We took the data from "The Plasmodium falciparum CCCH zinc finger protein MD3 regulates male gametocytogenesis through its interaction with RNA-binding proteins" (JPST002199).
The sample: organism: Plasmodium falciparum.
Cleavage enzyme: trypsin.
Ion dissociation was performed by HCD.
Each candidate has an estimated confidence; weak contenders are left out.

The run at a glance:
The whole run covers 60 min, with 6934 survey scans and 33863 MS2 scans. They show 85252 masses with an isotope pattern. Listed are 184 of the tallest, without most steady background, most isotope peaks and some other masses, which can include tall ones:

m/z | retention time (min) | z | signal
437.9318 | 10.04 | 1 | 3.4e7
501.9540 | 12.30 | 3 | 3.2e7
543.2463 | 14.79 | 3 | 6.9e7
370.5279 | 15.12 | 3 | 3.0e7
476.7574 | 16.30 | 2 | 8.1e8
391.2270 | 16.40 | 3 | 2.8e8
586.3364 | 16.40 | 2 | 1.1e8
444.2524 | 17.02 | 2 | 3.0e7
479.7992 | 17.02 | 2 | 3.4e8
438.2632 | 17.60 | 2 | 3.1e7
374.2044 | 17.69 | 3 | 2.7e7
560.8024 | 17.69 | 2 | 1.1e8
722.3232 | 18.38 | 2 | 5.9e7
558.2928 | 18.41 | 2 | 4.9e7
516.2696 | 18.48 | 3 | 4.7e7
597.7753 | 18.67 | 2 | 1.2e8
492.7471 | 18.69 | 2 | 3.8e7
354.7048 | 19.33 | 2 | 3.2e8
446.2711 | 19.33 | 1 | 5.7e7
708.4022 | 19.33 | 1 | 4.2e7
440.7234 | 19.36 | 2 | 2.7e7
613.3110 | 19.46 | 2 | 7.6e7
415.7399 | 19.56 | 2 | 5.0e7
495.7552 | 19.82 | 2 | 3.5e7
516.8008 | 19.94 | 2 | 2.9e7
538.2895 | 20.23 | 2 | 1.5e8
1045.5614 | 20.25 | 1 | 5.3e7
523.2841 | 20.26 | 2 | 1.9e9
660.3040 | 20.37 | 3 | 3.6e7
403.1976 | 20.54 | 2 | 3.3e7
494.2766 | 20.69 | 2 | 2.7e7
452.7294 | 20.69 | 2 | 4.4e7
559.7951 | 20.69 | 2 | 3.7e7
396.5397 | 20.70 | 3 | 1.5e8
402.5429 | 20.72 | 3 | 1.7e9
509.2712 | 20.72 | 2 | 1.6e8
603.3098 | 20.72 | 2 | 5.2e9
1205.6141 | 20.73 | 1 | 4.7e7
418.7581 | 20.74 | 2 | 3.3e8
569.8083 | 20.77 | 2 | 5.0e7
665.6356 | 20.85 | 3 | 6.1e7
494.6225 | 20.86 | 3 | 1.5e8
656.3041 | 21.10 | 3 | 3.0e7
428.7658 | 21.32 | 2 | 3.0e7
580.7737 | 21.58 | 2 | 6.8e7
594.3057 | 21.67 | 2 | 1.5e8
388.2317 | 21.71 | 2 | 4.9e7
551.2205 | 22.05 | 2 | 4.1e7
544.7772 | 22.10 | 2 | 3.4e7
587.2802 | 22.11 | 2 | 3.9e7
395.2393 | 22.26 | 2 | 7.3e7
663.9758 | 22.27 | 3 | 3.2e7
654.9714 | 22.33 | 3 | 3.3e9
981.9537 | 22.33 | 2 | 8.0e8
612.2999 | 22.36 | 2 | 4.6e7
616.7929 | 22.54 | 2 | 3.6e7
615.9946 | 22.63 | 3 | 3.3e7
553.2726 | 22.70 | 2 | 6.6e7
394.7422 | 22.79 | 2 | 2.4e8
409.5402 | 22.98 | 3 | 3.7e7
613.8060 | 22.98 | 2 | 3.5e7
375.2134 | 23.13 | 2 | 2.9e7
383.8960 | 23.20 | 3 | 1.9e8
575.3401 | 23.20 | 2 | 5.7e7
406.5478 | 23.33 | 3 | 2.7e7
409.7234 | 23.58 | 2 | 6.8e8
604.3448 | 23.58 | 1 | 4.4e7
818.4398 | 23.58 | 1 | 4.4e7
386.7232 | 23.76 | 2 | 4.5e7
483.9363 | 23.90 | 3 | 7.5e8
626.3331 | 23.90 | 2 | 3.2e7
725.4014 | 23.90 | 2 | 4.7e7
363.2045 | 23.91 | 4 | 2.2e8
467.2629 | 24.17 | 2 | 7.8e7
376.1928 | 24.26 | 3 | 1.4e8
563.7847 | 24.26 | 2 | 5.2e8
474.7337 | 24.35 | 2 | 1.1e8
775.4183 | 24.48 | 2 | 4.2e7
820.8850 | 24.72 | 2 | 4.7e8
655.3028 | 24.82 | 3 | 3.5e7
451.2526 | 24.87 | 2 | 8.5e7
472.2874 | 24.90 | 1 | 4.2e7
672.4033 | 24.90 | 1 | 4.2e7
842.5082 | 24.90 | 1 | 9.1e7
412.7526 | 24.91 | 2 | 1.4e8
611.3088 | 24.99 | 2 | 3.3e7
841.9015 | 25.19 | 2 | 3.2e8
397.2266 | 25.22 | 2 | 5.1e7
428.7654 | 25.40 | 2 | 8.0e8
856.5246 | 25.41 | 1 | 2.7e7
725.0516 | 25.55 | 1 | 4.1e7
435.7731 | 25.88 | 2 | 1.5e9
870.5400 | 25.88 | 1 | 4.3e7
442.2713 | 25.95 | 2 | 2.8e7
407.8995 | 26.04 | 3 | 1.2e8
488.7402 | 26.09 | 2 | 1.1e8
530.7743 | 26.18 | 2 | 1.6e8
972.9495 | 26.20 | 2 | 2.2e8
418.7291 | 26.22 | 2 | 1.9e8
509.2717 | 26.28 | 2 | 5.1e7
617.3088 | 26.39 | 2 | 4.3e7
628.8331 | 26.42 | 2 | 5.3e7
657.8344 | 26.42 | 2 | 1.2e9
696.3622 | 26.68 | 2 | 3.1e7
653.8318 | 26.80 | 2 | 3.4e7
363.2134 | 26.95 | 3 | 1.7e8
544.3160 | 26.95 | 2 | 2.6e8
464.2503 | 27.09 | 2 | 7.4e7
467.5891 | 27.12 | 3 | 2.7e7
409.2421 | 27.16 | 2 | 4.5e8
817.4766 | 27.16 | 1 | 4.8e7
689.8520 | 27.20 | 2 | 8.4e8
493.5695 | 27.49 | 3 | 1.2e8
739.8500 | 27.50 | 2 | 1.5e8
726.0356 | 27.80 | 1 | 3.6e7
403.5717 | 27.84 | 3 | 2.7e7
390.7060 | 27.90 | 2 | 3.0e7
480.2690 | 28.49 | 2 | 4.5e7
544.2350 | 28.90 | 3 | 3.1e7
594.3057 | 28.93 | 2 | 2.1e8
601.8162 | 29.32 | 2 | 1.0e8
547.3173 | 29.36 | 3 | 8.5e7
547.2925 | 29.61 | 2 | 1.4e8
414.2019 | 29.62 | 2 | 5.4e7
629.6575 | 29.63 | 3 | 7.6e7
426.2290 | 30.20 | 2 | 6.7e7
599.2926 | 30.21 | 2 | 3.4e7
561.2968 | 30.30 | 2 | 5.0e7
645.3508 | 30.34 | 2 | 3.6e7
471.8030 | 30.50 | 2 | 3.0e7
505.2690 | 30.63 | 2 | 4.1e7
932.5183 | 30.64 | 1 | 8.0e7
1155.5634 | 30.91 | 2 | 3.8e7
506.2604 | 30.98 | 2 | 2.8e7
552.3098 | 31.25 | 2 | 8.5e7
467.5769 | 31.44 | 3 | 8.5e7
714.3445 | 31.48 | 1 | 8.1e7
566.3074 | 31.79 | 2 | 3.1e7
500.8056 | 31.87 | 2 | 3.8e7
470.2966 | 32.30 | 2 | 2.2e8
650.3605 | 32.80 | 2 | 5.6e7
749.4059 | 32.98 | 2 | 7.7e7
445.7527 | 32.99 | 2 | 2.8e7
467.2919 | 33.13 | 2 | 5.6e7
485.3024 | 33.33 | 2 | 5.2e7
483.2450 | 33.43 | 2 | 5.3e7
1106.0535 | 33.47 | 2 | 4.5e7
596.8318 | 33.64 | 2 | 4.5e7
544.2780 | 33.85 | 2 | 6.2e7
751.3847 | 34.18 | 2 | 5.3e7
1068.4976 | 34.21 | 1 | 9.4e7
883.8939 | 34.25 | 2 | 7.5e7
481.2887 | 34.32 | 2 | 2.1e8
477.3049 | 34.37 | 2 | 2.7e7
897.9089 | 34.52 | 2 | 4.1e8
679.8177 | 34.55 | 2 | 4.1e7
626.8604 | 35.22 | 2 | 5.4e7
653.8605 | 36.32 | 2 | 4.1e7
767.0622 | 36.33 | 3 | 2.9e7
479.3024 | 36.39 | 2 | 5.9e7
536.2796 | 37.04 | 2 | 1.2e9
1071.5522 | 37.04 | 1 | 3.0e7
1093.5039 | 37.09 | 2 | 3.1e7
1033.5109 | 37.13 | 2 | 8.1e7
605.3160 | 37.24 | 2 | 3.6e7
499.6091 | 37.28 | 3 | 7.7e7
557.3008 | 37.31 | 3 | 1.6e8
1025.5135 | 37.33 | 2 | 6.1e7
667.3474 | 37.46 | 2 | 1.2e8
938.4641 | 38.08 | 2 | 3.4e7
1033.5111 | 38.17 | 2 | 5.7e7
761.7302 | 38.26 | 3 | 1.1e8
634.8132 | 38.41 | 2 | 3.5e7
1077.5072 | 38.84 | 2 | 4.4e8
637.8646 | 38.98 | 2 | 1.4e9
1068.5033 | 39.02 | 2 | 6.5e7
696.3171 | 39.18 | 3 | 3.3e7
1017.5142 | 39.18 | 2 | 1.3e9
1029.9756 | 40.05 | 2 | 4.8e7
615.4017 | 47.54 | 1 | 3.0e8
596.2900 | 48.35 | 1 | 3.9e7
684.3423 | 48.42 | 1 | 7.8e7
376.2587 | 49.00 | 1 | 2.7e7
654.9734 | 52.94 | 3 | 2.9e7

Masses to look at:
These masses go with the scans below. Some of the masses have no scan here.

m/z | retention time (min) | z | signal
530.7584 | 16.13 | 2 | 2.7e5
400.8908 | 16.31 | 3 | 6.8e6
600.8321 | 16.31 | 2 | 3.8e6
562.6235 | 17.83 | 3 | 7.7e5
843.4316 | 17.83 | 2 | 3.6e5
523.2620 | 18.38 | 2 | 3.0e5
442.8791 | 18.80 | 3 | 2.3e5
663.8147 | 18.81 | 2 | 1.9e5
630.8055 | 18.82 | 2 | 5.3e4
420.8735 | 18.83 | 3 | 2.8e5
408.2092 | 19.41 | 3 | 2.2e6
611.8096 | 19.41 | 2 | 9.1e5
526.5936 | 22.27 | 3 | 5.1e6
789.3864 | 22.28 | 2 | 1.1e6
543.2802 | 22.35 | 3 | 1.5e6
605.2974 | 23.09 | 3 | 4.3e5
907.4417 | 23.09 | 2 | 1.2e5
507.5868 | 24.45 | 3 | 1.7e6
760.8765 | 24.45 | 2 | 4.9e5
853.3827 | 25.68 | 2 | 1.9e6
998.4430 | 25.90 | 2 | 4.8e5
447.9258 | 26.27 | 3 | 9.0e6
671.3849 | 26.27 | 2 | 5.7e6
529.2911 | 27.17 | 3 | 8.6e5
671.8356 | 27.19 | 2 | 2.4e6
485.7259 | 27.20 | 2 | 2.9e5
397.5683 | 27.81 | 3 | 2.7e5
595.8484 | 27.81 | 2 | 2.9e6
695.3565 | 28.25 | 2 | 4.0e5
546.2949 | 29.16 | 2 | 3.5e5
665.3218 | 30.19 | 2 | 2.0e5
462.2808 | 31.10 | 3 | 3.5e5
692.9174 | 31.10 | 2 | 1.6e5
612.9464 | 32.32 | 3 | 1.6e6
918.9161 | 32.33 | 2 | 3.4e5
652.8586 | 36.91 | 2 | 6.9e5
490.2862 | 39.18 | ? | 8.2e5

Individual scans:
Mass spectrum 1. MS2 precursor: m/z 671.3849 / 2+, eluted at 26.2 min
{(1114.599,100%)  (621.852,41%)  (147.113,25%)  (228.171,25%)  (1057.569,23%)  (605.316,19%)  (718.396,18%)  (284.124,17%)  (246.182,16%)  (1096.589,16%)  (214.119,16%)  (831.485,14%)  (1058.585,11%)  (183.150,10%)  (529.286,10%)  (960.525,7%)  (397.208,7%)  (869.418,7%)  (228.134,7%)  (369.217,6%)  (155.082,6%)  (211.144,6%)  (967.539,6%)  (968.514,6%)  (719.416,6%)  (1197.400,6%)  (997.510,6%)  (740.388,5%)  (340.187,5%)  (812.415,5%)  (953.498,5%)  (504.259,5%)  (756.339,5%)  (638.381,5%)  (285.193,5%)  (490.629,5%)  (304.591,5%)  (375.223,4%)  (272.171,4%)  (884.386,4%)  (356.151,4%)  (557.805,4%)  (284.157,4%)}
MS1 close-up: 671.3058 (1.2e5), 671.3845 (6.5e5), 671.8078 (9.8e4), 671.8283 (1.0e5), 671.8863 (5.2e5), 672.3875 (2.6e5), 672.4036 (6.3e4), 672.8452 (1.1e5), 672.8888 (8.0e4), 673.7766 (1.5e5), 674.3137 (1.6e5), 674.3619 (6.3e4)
Fragment ions:
ion	m/z
y1	147.113
y2	246.182
y3	375.223
y4	504.259
y5	605.316
y6	718.396
y7	831.485
y8	960.525
y9	1057.569
y9^2+	529.286
y10	1114.599
y10^2+	557.805
y11^2+	621.852
b2	228.171
b3	285.193
b9	967.539
b10	1096.589
b2-NH3	211.144
internal GP	155.082
internal GPE	284.124
internal PEI	340.187
internal GPEI	397.208
Hits: {"VKGPEIITEEVK": "99%"}

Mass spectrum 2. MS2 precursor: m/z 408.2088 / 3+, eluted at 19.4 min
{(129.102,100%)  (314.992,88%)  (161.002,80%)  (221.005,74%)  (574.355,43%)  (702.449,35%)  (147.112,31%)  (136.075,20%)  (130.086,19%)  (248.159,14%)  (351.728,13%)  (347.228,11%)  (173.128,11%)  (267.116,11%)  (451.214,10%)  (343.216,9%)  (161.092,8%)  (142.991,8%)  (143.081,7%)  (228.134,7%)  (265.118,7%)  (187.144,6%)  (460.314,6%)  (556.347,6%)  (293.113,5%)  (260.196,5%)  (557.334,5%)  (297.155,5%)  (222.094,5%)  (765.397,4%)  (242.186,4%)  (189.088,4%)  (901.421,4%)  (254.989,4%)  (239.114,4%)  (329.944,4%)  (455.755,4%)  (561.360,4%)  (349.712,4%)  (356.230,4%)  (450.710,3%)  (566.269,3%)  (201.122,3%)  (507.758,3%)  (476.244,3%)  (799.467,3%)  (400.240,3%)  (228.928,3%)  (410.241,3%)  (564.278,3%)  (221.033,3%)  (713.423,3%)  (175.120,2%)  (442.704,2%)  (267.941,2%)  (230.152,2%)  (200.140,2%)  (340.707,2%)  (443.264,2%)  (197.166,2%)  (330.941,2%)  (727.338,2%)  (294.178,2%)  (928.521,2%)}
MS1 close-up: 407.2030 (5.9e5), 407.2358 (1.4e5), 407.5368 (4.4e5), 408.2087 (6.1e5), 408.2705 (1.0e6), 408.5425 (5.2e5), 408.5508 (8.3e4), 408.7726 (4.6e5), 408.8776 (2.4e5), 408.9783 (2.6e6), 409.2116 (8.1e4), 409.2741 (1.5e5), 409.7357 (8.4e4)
Fragment ions:
ion	m/z
y1	147.112
y2	248.159
y3	347.228
y4	460.314
y5	561.360
y6^2+	349.712
y7	799.467
y7^2+	400.240
y1-H2O	129.102
y1-NH3	130.086
y2-H2O	230.152
y6-H2O^2+	340.707
y8-H2O^2+	455.755
a2	267.116
imm Y	136.075
Hits: {"MYETHTIVTK": "99%"}

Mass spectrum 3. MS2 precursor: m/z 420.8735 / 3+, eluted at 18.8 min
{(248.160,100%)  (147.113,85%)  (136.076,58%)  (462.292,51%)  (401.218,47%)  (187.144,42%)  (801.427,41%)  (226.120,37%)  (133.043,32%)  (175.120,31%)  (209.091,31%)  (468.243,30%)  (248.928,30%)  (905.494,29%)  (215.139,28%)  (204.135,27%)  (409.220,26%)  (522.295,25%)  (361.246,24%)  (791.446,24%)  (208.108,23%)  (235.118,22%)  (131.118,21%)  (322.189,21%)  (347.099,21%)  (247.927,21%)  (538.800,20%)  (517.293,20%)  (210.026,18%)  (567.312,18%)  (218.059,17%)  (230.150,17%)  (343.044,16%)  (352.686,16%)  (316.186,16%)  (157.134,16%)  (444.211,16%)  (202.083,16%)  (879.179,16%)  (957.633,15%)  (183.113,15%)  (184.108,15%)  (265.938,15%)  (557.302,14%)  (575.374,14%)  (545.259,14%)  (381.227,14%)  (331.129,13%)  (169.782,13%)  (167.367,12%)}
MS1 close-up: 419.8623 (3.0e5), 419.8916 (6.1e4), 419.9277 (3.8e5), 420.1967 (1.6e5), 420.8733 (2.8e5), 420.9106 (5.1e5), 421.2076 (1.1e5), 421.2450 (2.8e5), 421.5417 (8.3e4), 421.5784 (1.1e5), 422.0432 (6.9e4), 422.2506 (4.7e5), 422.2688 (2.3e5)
Fragment ions:
ion	m/z
y1	147.113
y2	204.135
y4	468.243
y5	567.312
y6^2+	352.686
y7	801.427
y7^2+	401.218
internal C[Carbamidomethyl]GE	347.099
imm C(cam)	133.043
imm Y	136.076
Hits: {"IC[Carbamidomethyl]GEPHVTYGK": "99%"}

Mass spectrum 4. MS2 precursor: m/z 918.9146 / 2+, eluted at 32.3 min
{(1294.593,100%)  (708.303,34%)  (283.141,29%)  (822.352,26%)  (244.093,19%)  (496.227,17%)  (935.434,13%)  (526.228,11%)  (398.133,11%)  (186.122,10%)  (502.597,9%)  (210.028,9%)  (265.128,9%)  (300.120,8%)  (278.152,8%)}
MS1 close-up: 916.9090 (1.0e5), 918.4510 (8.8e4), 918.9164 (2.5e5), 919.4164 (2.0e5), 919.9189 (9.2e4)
Fragment ions:
ion	m/z
y2	278.152
y4	496.227
y6	708.303
y7	822.352
y8	935.434
y11	1294.593
b3	244.093
b5-NH3	398.133
b6-NH3	526.228
internal GK	186.122
internal PDS	300.120
Hits: {"DGANGKPFDINPDSMMK": "90%"}

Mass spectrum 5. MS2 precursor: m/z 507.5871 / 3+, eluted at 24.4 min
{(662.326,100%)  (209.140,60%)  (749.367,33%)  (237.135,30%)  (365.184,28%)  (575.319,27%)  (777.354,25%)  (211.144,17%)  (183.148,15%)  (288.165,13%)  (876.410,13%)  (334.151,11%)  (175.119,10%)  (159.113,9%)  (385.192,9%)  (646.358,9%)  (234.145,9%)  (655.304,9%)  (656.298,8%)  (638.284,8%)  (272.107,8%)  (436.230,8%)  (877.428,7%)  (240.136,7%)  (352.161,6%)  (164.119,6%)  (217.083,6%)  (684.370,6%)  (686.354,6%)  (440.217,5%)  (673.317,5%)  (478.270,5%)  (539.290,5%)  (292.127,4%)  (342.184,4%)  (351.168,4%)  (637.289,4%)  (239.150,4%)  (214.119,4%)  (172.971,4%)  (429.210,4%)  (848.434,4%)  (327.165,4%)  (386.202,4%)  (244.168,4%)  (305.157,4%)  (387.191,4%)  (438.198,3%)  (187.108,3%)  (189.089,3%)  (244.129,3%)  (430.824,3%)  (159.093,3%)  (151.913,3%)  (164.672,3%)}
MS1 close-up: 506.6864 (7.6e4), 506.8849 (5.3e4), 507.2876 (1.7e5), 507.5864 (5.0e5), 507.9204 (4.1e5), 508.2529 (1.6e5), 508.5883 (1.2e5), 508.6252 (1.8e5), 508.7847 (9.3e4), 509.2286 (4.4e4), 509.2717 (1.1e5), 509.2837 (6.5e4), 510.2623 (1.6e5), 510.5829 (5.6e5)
Fragment ions:
ion	m/z
y2	234.145
y3	365.184
y4	478.270
y5	575.319
y5^2+	288.165
y6	646.358
y7	749.367
y8	848.434
b3	386.202
b6	673.317
b8^2+	438.198
b2-H2O	239.150
b2-NH3	240.136
b4-NH3	440.217
b6-H2O	655.304
internal CAP	272.107
internal PIM	342.184
internal CAPI	385.192
Hits: {"QKEAESVCAPIMSK": "99%"}

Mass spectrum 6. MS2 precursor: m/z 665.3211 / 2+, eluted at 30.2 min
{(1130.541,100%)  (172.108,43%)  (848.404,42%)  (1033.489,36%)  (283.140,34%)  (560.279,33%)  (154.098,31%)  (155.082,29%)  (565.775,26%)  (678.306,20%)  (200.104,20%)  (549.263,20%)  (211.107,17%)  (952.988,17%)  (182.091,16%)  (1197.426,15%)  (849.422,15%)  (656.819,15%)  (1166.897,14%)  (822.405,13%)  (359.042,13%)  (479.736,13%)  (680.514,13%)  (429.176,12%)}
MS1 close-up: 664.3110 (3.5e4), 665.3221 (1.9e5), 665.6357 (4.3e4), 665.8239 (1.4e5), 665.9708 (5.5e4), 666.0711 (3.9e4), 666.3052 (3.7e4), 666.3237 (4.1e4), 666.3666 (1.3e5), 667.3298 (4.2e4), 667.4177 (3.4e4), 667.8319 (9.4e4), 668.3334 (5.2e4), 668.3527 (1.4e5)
Fragment ions:
ion	m/z
y4	549.263
y5	678.306
y7	848.404
y9	1033.489
y10	1130.541
y10^2+	565.775
b2	200.104
y8-H2O^2+	479.736
b2-H2O	182.091
a2	172.108
p-NH3^2+	656.819
internal PG	155.082
internal PGQ	283.140
Hits: {"QAPGQGLEWMGR": "90%"}

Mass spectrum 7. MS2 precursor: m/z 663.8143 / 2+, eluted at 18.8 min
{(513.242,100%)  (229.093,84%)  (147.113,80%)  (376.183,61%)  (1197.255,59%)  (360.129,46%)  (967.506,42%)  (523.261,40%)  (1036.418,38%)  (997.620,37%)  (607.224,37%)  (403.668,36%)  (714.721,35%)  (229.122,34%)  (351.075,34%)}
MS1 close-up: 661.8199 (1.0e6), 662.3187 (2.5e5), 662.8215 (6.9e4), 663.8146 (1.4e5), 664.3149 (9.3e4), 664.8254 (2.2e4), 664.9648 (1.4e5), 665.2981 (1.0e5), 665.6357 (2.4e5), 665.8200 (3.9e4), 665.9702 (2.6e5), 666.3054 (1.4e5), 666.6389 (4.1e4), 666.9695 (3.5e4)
Fragment ions:
ion	m/z
y1	147.113
y3	376.183
y4	513.242
b2	229.093
Hits: {"NNMNNIIHNDK": "99%"}

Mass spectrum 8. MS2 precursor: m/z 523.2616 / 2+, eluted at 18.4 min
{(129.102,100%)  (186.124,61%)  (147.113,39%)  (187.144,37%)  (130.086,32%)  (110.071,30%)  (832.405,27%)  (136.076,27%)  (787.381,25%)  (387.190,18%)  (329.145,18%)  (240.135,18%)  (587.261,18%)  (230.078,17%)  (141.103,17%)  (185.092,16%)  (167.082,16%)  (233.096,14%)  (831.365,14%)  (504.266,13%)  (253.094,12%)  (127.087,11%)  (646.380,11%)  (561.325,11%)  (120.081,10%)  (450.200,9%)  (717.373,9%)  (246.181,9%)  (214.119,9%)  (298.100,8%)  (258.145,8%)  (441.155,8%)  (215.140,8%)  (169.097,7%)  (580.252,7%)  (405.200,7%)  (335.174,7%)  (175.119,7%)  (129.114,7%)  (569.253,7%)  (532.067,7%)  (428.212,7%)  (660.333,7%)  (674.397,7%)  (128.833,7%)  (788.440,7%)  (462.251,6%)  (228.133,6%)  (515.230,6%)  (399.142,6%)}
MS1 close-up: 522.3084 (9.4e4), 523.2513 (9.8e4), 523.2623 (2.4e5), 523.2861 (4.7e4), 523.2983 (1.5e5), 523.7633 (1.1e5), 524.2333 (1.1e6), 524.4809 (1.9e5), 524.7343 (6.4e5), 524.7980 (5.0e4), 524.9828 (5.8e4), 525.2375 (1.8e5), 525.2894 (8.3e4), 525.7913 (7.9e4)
Fragment ions:
ion	m/z
y1	147.113
y3	405.200
y4	504.266
y6	717.373
y7	832.405
b2	214.119
b3	329.145
y1-H2O	129.102
y1-NH3	130.086
y2-H2O	258.145
y3-H2O	387.190
a2	186.124
internal VDNV	428.212
Hits: {"NVDNVVEEK": "99%"}
Another precursor seems to contribute: EMSIHDGMK (2+), giving y3 335.174, y4 450.200, y5 587.261, y7 787.381

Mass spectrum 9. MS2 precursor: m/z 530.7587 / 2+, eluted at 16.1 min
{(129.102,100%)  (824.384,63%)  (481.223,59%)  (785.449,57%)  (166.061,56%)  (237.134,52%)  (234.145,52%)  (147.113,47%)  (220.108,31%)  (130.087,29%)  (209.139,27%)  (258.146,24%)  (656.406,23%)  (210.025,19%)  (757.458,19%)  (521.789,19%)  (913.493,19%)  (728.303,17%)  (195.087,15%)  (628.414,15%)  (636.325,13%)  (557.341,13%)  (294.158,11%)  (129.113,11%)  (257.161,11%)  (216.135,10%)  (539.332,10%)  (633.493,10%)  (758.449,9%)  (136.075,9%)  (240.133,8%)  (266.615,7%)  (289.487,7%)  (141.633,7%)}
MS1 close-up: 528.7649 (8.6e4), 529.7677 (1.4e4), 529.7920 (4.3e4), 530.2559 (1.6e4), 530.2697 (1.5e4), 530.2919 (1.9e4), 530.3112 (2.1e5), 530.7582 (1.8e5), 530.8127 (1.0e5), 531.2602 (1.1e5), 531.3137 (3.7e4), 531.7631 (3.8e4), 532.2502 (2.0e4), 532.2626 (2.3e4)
Fragment ions:
ion	m/z
y1	147.113
y2	234.145
y6	636.325
y8	824.384
y9^2+	481.223
b2	237.134
b3	294.158
y1-H2O	129.102
y1-NH3	130.087
y2-H2O	216.135
a2	209.139
internal HG	195.087
Hits: {"VHGMSSLDSK": "99%"}

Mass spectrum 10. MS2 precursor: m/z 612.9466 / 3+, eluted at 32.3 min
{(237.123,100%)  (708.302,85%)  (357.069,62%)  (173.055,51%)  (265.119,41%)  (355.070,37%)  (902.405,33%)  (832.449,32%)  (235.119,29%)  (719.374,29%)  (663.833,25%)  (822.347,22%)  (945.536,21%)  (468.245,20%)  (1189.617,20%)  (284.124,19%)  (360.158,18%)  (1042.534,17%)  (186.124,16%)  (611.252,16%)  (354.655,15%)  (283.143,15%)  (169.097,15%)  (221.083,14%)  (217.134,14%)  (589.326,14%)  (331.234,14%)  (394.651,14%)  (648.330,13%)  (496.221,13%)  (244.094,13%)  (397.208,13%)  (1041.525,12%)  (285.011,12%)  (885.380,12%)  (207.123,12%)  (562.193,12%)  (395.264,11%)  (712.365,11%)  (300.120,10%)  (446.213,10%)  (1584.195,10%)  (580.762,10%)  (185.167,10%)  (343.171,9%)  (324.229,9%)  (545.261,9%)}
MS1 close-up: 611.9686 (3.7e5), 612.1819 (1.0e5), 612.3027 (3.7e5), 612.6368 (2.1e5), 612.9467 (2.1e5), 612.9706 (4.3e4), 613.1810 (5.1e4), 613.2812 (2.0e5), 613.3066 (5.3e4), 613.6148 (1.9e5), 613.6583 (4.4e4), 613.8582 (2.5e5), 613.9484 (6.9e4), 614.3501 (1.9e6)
Same neutral mass as scan 4, in a different charge state and at about the same time. Shared peaks include scan 4's b3, y4, y6 and y7.
Fragment ions:
ion	m/z
y4	496.221
y5	611.252
y6	708.302
y6^2+	354.655
y7	822.347
b2	173.055
b3	244.094
b9	902.405
b9-NH3	885.380
internal PDS	300.120
Hits: {"DGANGKPFDINPDSMMK": "90%"}

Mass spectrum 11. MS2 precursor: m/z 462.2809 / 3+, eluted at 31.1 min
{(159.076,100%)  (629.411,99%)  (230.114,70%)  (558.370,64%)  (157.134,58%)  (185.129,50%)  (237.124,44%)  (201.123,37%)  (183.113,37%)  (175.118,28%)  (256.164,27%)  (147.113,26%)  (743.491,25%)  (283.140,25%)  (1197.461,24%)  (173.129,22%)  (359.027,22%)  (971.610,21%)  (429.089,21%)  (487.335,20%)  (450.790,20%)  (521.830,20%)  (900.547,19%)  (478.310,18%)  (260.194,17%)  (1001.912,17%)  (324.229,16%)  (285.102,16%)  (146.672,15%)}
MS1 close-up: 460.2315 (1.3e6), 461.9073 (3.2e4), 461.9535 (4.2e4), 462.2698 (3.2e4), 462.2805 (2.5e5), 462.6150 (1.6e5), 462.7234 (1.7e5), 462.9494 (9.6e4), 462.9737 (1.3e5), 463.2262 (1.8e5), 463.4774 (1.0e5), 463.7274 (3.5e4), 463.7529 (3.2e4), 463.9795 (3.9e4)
Fragment ions:
ion	m/z
y1	175.118
y4	487.335
y5	558.370
y6	629.411
y9	900.547
y9^2+	450.790
y10	971.610
y11^2+	521.830
b2	159.076
b3	230.114
internal AL-CO	157.134
internal AL	185.129
internal AAL	256.164
Hits: {"SAALAAGTIAAIAKR": "99%"}

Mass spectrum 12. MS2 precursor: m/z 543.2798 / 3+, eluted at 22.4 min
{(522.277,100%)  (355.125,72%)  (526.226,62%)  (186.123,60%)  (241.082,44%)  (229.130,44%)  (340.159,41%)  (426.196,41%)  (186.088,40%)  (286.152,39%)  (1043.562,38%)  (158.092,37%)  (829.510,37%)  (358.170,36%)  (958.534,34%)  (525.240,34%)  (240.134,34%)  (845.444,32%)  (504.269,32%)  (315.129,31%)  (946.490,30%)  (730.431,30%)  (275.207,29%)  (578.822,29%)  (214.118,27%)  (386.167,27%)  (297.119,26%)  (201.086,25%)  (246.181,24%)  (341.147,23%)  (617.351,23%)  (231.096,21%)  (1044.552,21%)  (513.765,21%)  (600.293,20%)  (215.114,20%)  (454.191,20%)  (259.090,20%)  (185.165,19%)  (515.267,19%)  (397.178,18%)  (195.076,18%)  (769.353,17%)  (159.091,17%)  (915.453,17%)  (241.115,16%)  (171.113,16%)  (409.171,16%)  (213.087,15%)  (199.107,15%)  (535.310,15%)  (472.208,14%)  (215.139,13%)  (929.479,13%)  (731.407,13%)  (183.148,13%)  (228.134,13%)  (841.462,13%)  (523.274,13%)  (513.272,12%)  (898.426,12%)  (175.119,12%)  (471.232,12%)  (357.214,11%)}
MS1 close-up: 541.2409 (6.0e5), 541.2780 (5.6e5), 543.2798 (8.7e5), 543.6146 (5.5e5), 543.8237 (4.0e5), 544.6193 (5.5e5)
Fragment ions:
ion	m/z
y2	275.207
y4	504.269
y5	617.351
y6	731.407
y7	845.444
y8	946.490
y9	1043.562
y9^2+	522.277
y10^2+	578.822
b2	259.090
b4	472.208
y8-NH3	929.479
y9-H2O^2+	513.272
y9-NH3^2+	513.765
b2-H2O	241.082
b3-H2O	355.125
b4-H2O	454.191
a2	231.096
internal NDK	358.170
Hits: {"EENVLPTNNLNDKK": "99%"}

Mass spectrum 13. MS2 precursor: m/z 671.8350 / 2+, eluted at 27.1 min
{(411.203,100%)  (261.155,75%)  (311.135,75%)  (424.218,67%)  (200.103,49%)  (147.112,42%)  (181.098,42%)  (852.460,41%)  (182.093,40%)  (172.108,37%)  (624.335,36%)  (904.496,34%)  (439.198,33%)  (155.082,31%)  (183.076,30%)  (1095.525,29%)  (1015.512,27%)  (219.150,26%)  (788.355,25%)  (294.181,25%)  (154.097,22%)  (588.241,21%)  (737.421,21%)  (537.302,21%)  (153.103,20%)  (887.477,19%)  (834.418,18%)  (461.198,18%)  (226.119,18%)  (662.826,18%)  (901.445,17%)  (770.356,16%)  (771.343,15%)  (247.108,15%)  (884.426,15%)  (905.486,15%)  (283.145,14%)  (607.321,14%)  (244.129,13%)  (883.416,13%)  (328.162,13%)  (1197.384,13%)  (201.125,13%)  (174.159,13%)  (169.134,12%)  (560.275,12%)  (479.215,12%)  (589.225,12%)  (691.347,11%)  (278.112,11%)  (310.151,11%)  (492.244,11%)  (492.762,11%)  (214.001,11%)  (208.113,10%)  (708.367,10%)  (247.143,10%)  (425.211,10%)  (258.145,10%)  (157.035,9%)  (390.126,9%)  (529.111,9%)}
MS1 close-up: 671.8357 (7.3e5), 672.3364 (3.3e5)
Fragment ions:
ion	m/z
y1	147.112
y2	261.155
y3	424.218
y4	537.302
y5	624.335
y6	737.421
y8	1015.512
b2	200.103
b3	328.162
y2-NH3	244.129
b2-H2O	182.093
b2-NH3	183.076
b3-H2O	310.151
b3-NH3	311.135
b5-H2O	588.241
b5-NH3	589.225
b7-H2O	788.355
b8-H2O	901.445
a2	172.108
p-H2O^2+	662.826
internal LS	201.125
internal YN	278.112
internal YDLS	479.215
Hits: {"QAQYDLSIYNK": "99%"}

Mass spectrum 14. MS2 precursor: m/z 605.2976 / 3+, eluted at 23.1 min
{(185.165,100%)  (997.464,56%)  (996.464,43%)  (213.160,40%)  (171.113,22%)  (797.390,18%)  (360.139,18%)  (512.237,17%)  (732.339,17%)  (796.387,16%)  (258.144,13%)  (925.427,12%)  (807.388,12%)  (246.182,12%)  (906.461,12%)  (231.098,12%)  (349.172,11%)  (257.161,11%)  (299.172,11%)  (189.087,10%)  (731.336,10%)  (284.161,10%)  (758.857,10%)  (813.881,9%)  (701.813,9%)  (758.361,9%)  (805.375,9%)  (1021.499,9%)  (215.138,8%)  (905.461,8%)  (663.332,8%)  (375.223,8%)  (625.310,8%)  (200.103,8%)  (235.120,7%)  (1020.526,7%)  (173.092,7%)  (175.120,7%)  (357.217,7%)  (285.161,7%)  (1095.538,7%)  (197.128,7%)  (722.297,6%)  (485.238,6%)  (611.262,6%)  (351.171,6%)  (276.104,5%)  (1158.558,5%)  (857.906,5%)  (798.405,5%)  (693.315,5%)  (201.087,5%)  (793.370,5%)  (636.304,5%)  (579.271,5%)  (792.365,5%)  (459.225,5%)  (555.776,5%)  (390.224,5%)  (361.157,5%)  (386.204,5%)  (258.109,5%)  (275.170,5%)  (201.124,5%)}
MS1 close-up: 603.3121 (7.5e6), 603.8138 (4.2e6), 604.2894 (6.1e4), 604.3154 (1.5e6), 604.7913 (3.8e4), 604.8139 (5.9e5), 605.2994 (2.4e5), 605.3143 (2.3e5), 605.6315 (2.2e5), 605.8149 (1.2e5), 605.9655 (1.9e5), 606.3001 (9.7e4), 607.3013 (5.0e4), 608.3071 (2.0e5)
Fragment ions:
ion	m/z
y2	275.170
y6	663.332
y7	792.365
y8	905.461
y10^2+	579.271
y11^2+	636.304
y12^2+	701.813
y13^2+	758.361
y15^2+	857.906
b2	171.113
b3	299.172
y2-H2O	257.161
y2-NH3	258.144
y3-H2O	386.204
y12-NH3^2+	693.315
y14-NH3^2+	813.881
y13^2+ isotope	758.857
y7 isotope	793.370
Hits: {"VAQIMNHDLESTAEQK": "99%"}

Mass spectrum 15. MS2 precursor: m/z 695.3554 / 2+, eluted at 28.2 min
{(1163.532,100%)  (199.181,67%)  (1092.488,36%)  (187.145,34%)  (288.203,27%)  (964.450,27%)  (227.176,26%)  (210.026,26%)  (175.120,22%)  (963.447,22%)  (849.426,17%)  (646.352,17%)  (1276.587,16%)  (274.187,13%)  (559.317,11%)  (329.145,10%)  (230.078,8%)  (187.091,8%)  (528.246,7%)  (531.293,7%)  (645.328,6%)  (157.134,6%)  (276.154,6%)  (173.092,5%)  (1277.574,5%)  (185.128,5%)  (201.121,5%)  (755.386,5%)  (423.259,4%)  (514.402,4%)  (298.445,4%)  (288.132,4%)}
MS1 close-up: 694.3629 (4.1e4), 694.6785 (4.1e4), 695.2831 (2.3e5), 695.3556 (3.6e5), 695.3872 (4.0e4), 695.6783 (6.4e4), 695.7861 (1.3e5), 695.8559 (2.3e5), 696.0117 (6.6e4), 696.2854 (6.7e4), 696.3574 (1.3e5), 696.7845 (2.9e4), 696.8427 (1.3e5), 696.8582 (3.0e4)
Fragment ions:
ion	m/z
y1	175.120
y2	274.187
y5	559.317
y6	646.352
y9	963.447
y10	1092.488
y11	1163.532
b2	227.176
y8-NH3	849.426
a2	199.181
internal LA-CO	157.134
internal LA	185.128
Hits: {"ILAED[Dehydrated]GYSGVEVR": "85%"}

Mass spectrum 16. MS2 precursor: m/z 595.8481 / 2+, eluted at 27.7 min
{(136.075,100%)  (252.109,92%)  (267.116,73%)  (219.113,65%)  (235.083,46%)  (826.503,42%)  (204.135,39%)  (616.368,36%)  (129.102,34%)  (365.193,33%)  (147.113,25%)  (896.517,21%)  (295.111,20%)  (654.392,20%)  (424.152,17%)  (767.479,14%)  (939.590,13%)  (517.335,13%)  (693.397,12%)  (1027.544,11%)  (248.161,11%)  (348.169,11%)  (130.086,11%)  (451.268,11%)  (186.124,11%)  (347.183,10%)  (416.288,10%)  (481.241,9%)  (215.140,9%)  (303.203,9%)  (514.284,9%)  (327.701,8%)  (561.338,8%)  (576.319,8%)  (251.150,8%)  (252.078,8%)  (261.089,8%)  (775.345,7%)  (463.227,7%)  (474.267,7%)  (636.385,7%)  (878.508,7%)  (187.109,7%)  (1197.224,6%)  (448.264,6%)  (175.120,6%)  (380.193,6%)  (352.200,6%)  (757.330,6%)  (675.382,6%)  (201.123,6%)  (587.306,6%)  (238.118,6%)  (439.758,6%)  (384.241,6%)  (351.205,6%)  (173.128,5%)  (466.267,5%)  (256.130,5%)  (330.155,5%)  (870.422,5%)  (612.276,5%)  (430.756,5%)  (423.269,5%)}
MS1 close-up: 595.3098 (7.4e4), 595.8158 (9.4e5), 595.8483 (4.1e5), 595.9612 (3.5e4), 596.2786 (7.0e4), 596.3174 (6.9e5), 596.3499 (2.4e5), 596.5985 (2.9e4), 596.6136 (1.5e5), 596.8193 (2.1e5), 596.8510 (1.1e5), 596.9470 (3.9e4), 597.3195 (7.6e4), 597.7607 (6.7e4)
Fragment ions:
ion	m/z
y1	147.113
y2	248.161
y6	616.368
y8	826.503
y9	939.590
b2	252.109
b3	365.193
y1-H2O	129.102
y1-NH3	130.086
b2-NH3	235.083
b3-H2O	347.183
b3-NH3	348.169
b10-NH3^2+	514.284
internal PAS-H2O	238.118
internal PAS	256.130
internal PLPAS	466.267
Hits: {"NHLPLPASITK": "99%"}

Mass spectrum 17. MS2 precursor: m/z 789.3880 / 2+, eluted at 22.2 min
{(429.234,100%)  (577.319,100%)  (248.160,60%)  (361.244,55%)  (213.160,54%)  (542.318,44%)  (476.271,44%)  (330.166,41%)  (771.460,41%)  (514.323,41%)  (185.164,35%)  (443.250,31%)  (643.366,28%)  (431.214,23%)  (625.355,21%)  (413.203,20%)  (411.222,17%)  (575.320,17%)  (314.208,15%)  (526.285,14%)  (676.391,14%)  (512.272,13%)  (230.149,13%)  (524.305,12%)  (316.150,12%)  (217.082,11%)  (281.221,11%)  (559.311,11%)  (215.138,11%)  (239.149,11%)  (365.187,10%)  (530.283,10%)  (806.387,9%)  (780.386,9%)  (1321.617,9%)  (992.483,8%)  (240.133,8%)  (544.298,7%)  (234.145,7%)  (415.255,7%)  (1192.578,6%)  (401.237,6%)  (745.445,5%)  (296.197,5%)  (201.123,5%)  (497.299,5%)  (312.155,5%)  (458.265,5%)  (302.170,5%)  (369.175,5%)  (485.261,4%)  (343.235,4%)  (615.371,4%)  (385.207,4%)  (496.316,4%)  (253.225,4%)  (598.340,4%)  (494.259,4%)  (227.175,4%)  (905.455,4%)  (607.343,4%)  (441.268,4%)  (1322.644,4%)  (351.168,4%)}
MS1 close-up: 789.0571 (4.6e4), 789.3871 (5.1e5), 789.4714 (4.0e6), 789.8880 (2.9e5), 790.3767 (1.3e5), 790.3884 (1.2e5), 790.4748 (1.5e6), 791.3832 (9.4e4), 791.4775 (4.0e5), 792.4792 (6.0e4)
Against scan 5, the neutral mass is about 57.02 Da heavier. Recurring here: scan 5's y2, y3 and y5. Moved by the same mass: scan 5's y7 to 806.387, y8 to 905.455.
Fragment ions:
ion	m/z
y2	234.145
y3	365.187
y5	575.320
y7	806.387
y8	905.455
y9	992.483
y11	1192.578
y12	1321.617
b2-H2O	239.149
b2-NH3	240.133
b3-NH3	369.175
p-H2O^2+	780.386
Hits: {"QKEAESVC[Carbamidomethyl]APIMSK": "90%"}

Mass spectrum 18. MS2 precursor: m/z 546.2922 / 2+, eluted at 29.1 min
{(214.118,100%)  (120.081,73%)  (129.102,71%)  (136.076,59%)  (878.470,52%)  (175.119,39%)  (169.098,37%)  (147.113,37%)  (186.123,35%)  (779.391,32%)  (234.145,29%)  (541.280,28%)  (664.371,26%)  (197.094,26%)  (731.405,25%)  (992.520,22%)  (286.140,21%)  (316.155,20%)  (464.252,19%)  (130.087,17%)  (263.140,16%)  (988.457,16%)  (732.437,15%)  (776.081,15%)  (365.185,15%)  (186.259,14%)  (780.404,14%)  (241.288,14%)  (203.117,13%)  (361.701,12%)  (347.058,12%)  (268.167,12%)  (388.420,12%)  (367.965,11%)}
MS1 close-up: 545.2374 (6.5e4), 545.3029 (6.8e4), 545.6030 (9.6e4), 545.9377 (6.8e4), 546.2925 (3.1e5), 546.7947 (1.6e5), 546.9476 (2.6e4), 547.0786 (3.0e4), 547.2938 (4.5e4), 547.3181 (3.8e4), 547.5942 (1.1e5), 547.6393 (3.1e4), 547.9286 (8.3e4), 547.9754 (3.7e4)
Fragment ions:
ion	m/z
y1	147.113
y2	234.145
y3	365.185
y4	464.252
y6	664.371
y7	779.391
y8	878.470
y9	992.520
b2	214.118
y1-H2O	129.102
y1-NH3	130.087
b2-NH3	197.094
a2	186.123
Hits: {"VNVDSIVMSK": "99%"}

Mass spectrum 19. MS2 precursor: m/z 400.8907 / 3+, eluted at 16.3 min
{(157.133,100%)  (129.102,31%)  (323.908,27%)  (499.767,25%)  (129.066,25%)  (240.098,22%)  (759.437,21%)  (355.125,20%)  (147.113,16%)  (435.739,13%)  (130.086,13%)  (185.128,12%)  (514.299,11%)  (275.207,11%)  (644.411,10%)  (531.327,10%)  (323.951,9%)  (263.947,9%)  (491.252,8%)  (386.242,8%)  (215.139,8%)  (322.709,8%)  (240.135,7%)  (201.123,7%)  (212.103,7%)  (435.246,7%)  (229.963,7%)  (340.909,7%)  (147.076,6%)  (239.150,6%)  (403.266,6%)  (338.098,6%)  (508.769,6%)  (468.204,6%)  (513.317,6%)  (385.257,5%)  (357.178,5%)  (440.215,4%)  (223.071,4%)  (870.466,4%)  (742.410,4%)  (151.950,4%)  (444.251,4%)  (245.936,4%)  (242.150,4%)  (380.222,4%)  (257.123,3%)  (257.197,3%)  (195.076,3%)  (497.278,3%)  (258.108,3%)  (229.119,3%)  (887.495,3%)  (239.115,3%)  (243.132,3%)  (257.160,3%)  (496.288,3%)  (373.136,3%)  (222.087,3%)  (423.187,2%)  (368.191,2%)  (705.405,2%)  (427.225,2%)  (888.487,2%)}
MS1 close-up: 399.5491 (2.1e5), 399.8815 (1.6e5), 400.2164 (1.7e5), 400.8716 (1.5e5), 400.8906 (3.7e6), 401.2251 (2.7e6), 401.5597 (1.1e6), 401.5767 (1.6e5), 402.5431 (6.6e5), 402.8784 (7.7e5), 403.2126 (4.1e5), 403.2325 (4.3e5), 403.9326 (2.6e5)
Fragment ions:
ion	m/z
y1	147.113
y2	275.207
y3	403.266
y4	531.327
y5	644.411
y5^2+	322.709
y6	759.437
y6^2+	380.222
y7	887.495
y7^2+	444.251
y8^2+	508.769
b2	185.128
y1-H2O	129.102
y1-NH3	130.086
y2-H2O	257.197
y3-H2O	385.257
y3-NH3	386.242
y4-H2O	513.317
y4-NH3	514.299
y6-NH3	742.410
y7-NH3	870.466
y7-H2O^2+	435.246
y7-NH3^2+	435.739
y8-H2O^2+	499.767
a2	157.133
internal DL-CO	201.123
internal IE-CO	215.139
internal DL	229.119
internal EQ-H2O	240.098
internal LQ	242.150
internal IE	243.132
internal QQ	257.123
internal QK	257.160
internal EQ	258.108
internal EQD-H2O	355.125
internal QDL	357.178
internal EQD	373.136
Hits: {"AIEQDLQQKK": "99%"}

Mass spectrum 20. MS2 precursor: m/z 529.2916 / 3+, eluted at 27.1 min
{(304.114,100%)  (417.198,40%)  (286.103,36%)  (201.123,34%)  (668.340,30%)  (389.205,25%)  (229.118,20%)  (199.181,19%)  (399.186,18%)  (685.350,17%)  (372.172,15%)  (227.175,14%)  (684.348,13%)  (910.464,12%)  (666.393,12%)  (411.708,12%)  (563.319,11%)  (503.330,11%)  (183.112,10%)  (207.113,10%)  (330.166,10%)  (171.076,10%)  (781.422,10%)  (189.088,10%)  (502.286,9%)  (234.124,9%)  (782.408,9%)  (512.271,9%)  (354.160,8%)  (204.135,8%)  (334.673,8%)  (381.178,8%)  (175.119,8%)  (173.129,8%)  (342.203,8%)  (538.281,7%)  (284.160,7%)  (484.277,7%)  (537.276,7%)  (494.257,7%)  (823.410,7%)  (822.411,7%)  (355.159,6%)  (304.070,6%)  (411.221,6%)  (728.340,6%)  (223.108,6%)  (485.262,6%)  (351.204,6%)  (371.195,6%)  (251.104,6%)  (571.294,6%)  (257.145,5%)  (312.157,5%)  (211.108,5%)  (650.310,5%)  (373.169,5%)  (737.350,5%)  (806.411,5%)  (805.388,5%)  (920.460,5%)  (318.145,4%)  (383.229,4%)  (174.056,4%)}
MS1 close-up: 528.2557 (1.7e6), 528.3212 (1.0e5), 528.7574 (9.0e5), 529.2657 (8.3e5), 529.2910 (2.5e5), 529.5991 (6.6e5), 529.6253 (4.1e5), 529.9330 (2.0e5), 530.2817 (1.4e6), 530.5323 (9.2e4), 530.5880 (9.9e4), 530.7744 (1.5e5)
Fragment ions:
ion	m/z
y4	503.330
y5	666.393
y6	781.422
y7	910.464
b5	563.319
y11-NH3^2+	685.350
b2-NH3	183.112
b4-NH3	383.229
Hits: {"KALSYLEDYSLRK": "90%"}

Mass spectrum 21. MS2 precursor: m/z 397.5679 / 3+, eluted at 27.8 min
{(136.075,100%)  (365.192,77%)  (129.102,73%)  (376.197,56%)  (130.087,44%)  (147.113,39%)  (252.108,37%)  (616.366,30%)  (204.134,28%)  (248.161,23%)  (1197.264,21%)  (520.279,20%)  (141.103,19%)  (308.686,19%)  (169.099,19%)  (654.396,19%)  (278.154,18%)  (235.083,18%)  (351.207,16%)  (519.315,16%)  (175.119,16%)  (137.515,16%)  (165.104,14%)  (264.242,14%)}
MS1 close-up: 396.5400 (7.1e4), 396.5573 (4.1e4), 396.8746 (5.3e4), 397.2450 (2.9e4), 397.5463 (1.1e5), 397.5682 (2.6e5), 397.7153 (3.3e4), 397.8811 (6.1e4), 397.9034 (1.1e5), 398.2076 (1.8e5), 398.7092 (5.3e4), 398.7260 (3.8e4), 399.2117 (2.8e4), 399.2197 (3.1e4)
Same neutral mass as scan 16, at another charge and at about the same time. Shared peaks include scan 16's b2, b3, y1, y2 and y6.
Fragment ions:
ion	m/z
y1	147.113
y2	248.161
y5	519.315
y6	616.366
y6^2+	308.686
b2	252.108
b3	365.192
y1-H2O	129.102
y1-NH3	130.087
b2-NH3	235.083
Hits: {"NHLPLPASITK": "99%"}

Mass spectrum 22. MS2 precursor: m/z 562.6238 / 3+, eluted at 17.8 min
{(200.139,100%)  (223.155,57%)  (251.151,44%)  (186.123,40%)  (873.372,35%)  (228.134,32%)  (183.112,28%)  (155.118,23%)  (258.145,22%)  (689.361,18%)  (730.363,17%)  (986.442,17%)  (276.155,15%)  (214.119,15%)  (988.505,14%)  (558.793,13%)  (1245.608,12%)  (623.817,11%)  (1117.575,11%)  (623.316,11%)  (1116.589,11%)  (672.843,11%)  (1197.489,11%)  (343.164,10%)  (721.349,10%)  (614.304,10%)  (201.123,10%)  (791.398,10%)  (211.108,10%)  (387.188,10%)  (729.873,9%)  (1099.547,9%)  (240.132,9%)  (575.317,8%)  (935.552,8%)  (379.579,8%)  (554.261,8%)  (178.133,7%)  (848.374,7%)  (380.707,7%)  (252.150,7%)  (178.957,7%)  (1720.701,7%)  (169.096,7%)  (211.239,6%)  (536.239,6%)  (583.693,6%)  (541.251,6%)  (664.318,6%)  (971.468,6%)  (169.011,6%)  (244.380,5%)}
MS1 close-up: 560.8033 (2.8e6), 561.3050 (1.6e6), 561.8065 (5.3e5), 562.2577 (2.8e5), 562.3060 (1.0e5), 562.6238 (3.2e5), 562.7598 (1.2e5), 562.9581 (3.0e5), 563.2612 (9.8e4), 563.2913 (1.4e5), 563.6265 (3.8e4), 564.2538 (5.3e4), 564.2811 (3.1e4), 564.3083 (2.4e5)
Fragment ions:
ion	m/z
y5	575.317
y6	689.361
y9	988.505
y11	1116.589
y11^2+	558.793
y12	1245.608
y12^2+	623.316
y13^2+	672.843
y14^2+	729.873
b2	228.134
y11-NH3	1099.547
y12-H2O^2+	614.304
y14-NH3^2+	721.349
b2-NH3	211.108
a2	200.139
internal NVE	343.164
y12^2+ isotope	623.817
Hits: {"NLNVEGAGNKNSNNLK": "90%"}

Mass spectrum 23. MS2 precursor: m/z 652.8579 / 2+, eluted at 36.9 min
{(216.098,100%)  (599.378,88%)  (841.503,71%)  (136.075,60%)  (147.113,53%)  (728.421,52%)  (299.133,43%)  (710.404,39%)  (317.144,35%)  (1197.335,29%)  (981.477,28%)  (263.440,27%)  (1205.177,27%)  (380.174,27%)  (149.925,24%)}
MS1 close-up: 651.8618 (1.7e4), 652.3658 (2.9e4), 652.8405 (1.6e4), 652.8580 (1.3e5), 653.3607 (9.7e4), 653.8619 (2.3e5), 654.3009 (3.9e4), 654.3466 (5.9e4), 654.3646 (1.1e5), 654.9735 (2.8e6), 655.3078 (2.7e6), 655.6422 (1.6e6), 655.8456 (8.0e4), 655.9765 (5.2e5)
Fragment ions:
ion	m/z
y1	147.113
y5	599.378
y6	728.421
y7	841.503
b2	216.098
b3	317.144
y6-H2O	710.404
b3-H2O	299.133
Hits: {"TNTFIEPLEIK": "99%"}

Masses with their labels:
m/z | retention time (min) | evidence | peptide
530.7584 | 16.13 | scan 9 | VHGMSSLDSK
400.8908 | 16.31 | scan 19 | AIEQDLQQKK
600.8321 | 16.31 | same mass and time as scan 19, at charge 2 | AIEQDLQQKK
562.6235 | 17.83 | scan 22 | NLNVEGAGNKNSNNLK
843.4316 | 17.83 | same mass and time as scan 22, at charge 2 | NLNVEGAGNKNSNNLK
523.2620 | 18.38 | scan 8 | NVDNVVEEK
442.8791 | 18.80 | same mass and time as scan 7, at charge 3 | NNMNNIIHNDK
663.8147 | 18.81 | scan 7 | NNMNNIIHNDK
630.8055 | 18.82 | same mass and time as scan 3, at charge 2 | IC[Carbamidomethyl]GEPHVTYGK
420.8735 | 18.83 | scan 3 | IC[Carbamidomethyl]GEPHVTYGK
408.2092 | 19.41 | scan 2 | MYETHTIVTK
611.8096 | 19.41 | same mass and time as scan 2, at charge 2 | MYETHTIVTK
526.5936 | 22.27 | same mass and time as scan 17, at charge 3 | QKEAESVC[Carbamidomethyl]APIMSK
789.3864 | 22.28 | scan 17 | QKEAESVC[Carbamidomethyl]APIMSK
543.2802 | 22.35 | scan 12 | EENVLPTNNLNDKK
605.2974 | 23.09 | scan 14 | VAQIMNHDLESTAEQK
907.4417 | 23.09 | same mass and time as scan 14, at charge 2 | VAQIMNHDLESTAEQK
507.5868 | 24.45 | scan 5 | QKEAESVCAPIMSK
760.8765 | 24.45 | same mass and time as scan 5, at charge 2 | QKEAESVCAPIMSK
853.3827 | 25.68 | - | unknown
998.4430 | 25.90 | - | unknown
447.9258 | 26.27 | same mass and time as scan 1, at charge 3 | VKGPEIITEEVK
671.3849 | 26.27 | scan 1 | VKGPEIITEEVK
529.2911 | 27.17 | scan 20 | KALSYLEDYSLRK
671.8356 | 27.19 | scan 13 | QAQYDLSIYNK
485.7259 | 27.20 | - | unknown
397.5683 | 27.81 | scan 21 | NHLPLPASITK
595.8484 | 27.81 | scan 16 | NHLPLPASITK
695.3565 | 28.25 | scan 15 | ILAED[Dehydrated]GYSGVEVR
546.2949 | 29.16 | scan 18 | VNVDSIVMSK
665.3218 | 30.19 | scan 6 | QAPGQGLEWMGR
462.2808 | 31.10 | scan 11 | SAALAAGTIAAIAKR
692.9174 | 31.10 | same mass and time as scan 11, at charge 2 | SAALAAGTIAAIAKR
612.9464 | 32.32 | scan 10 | DGANGKPFDINPDSMMK
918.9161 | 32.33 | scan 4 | DGANGKPFDINPDSMMK
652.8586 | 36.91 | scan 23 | TNTFIEPLEIK
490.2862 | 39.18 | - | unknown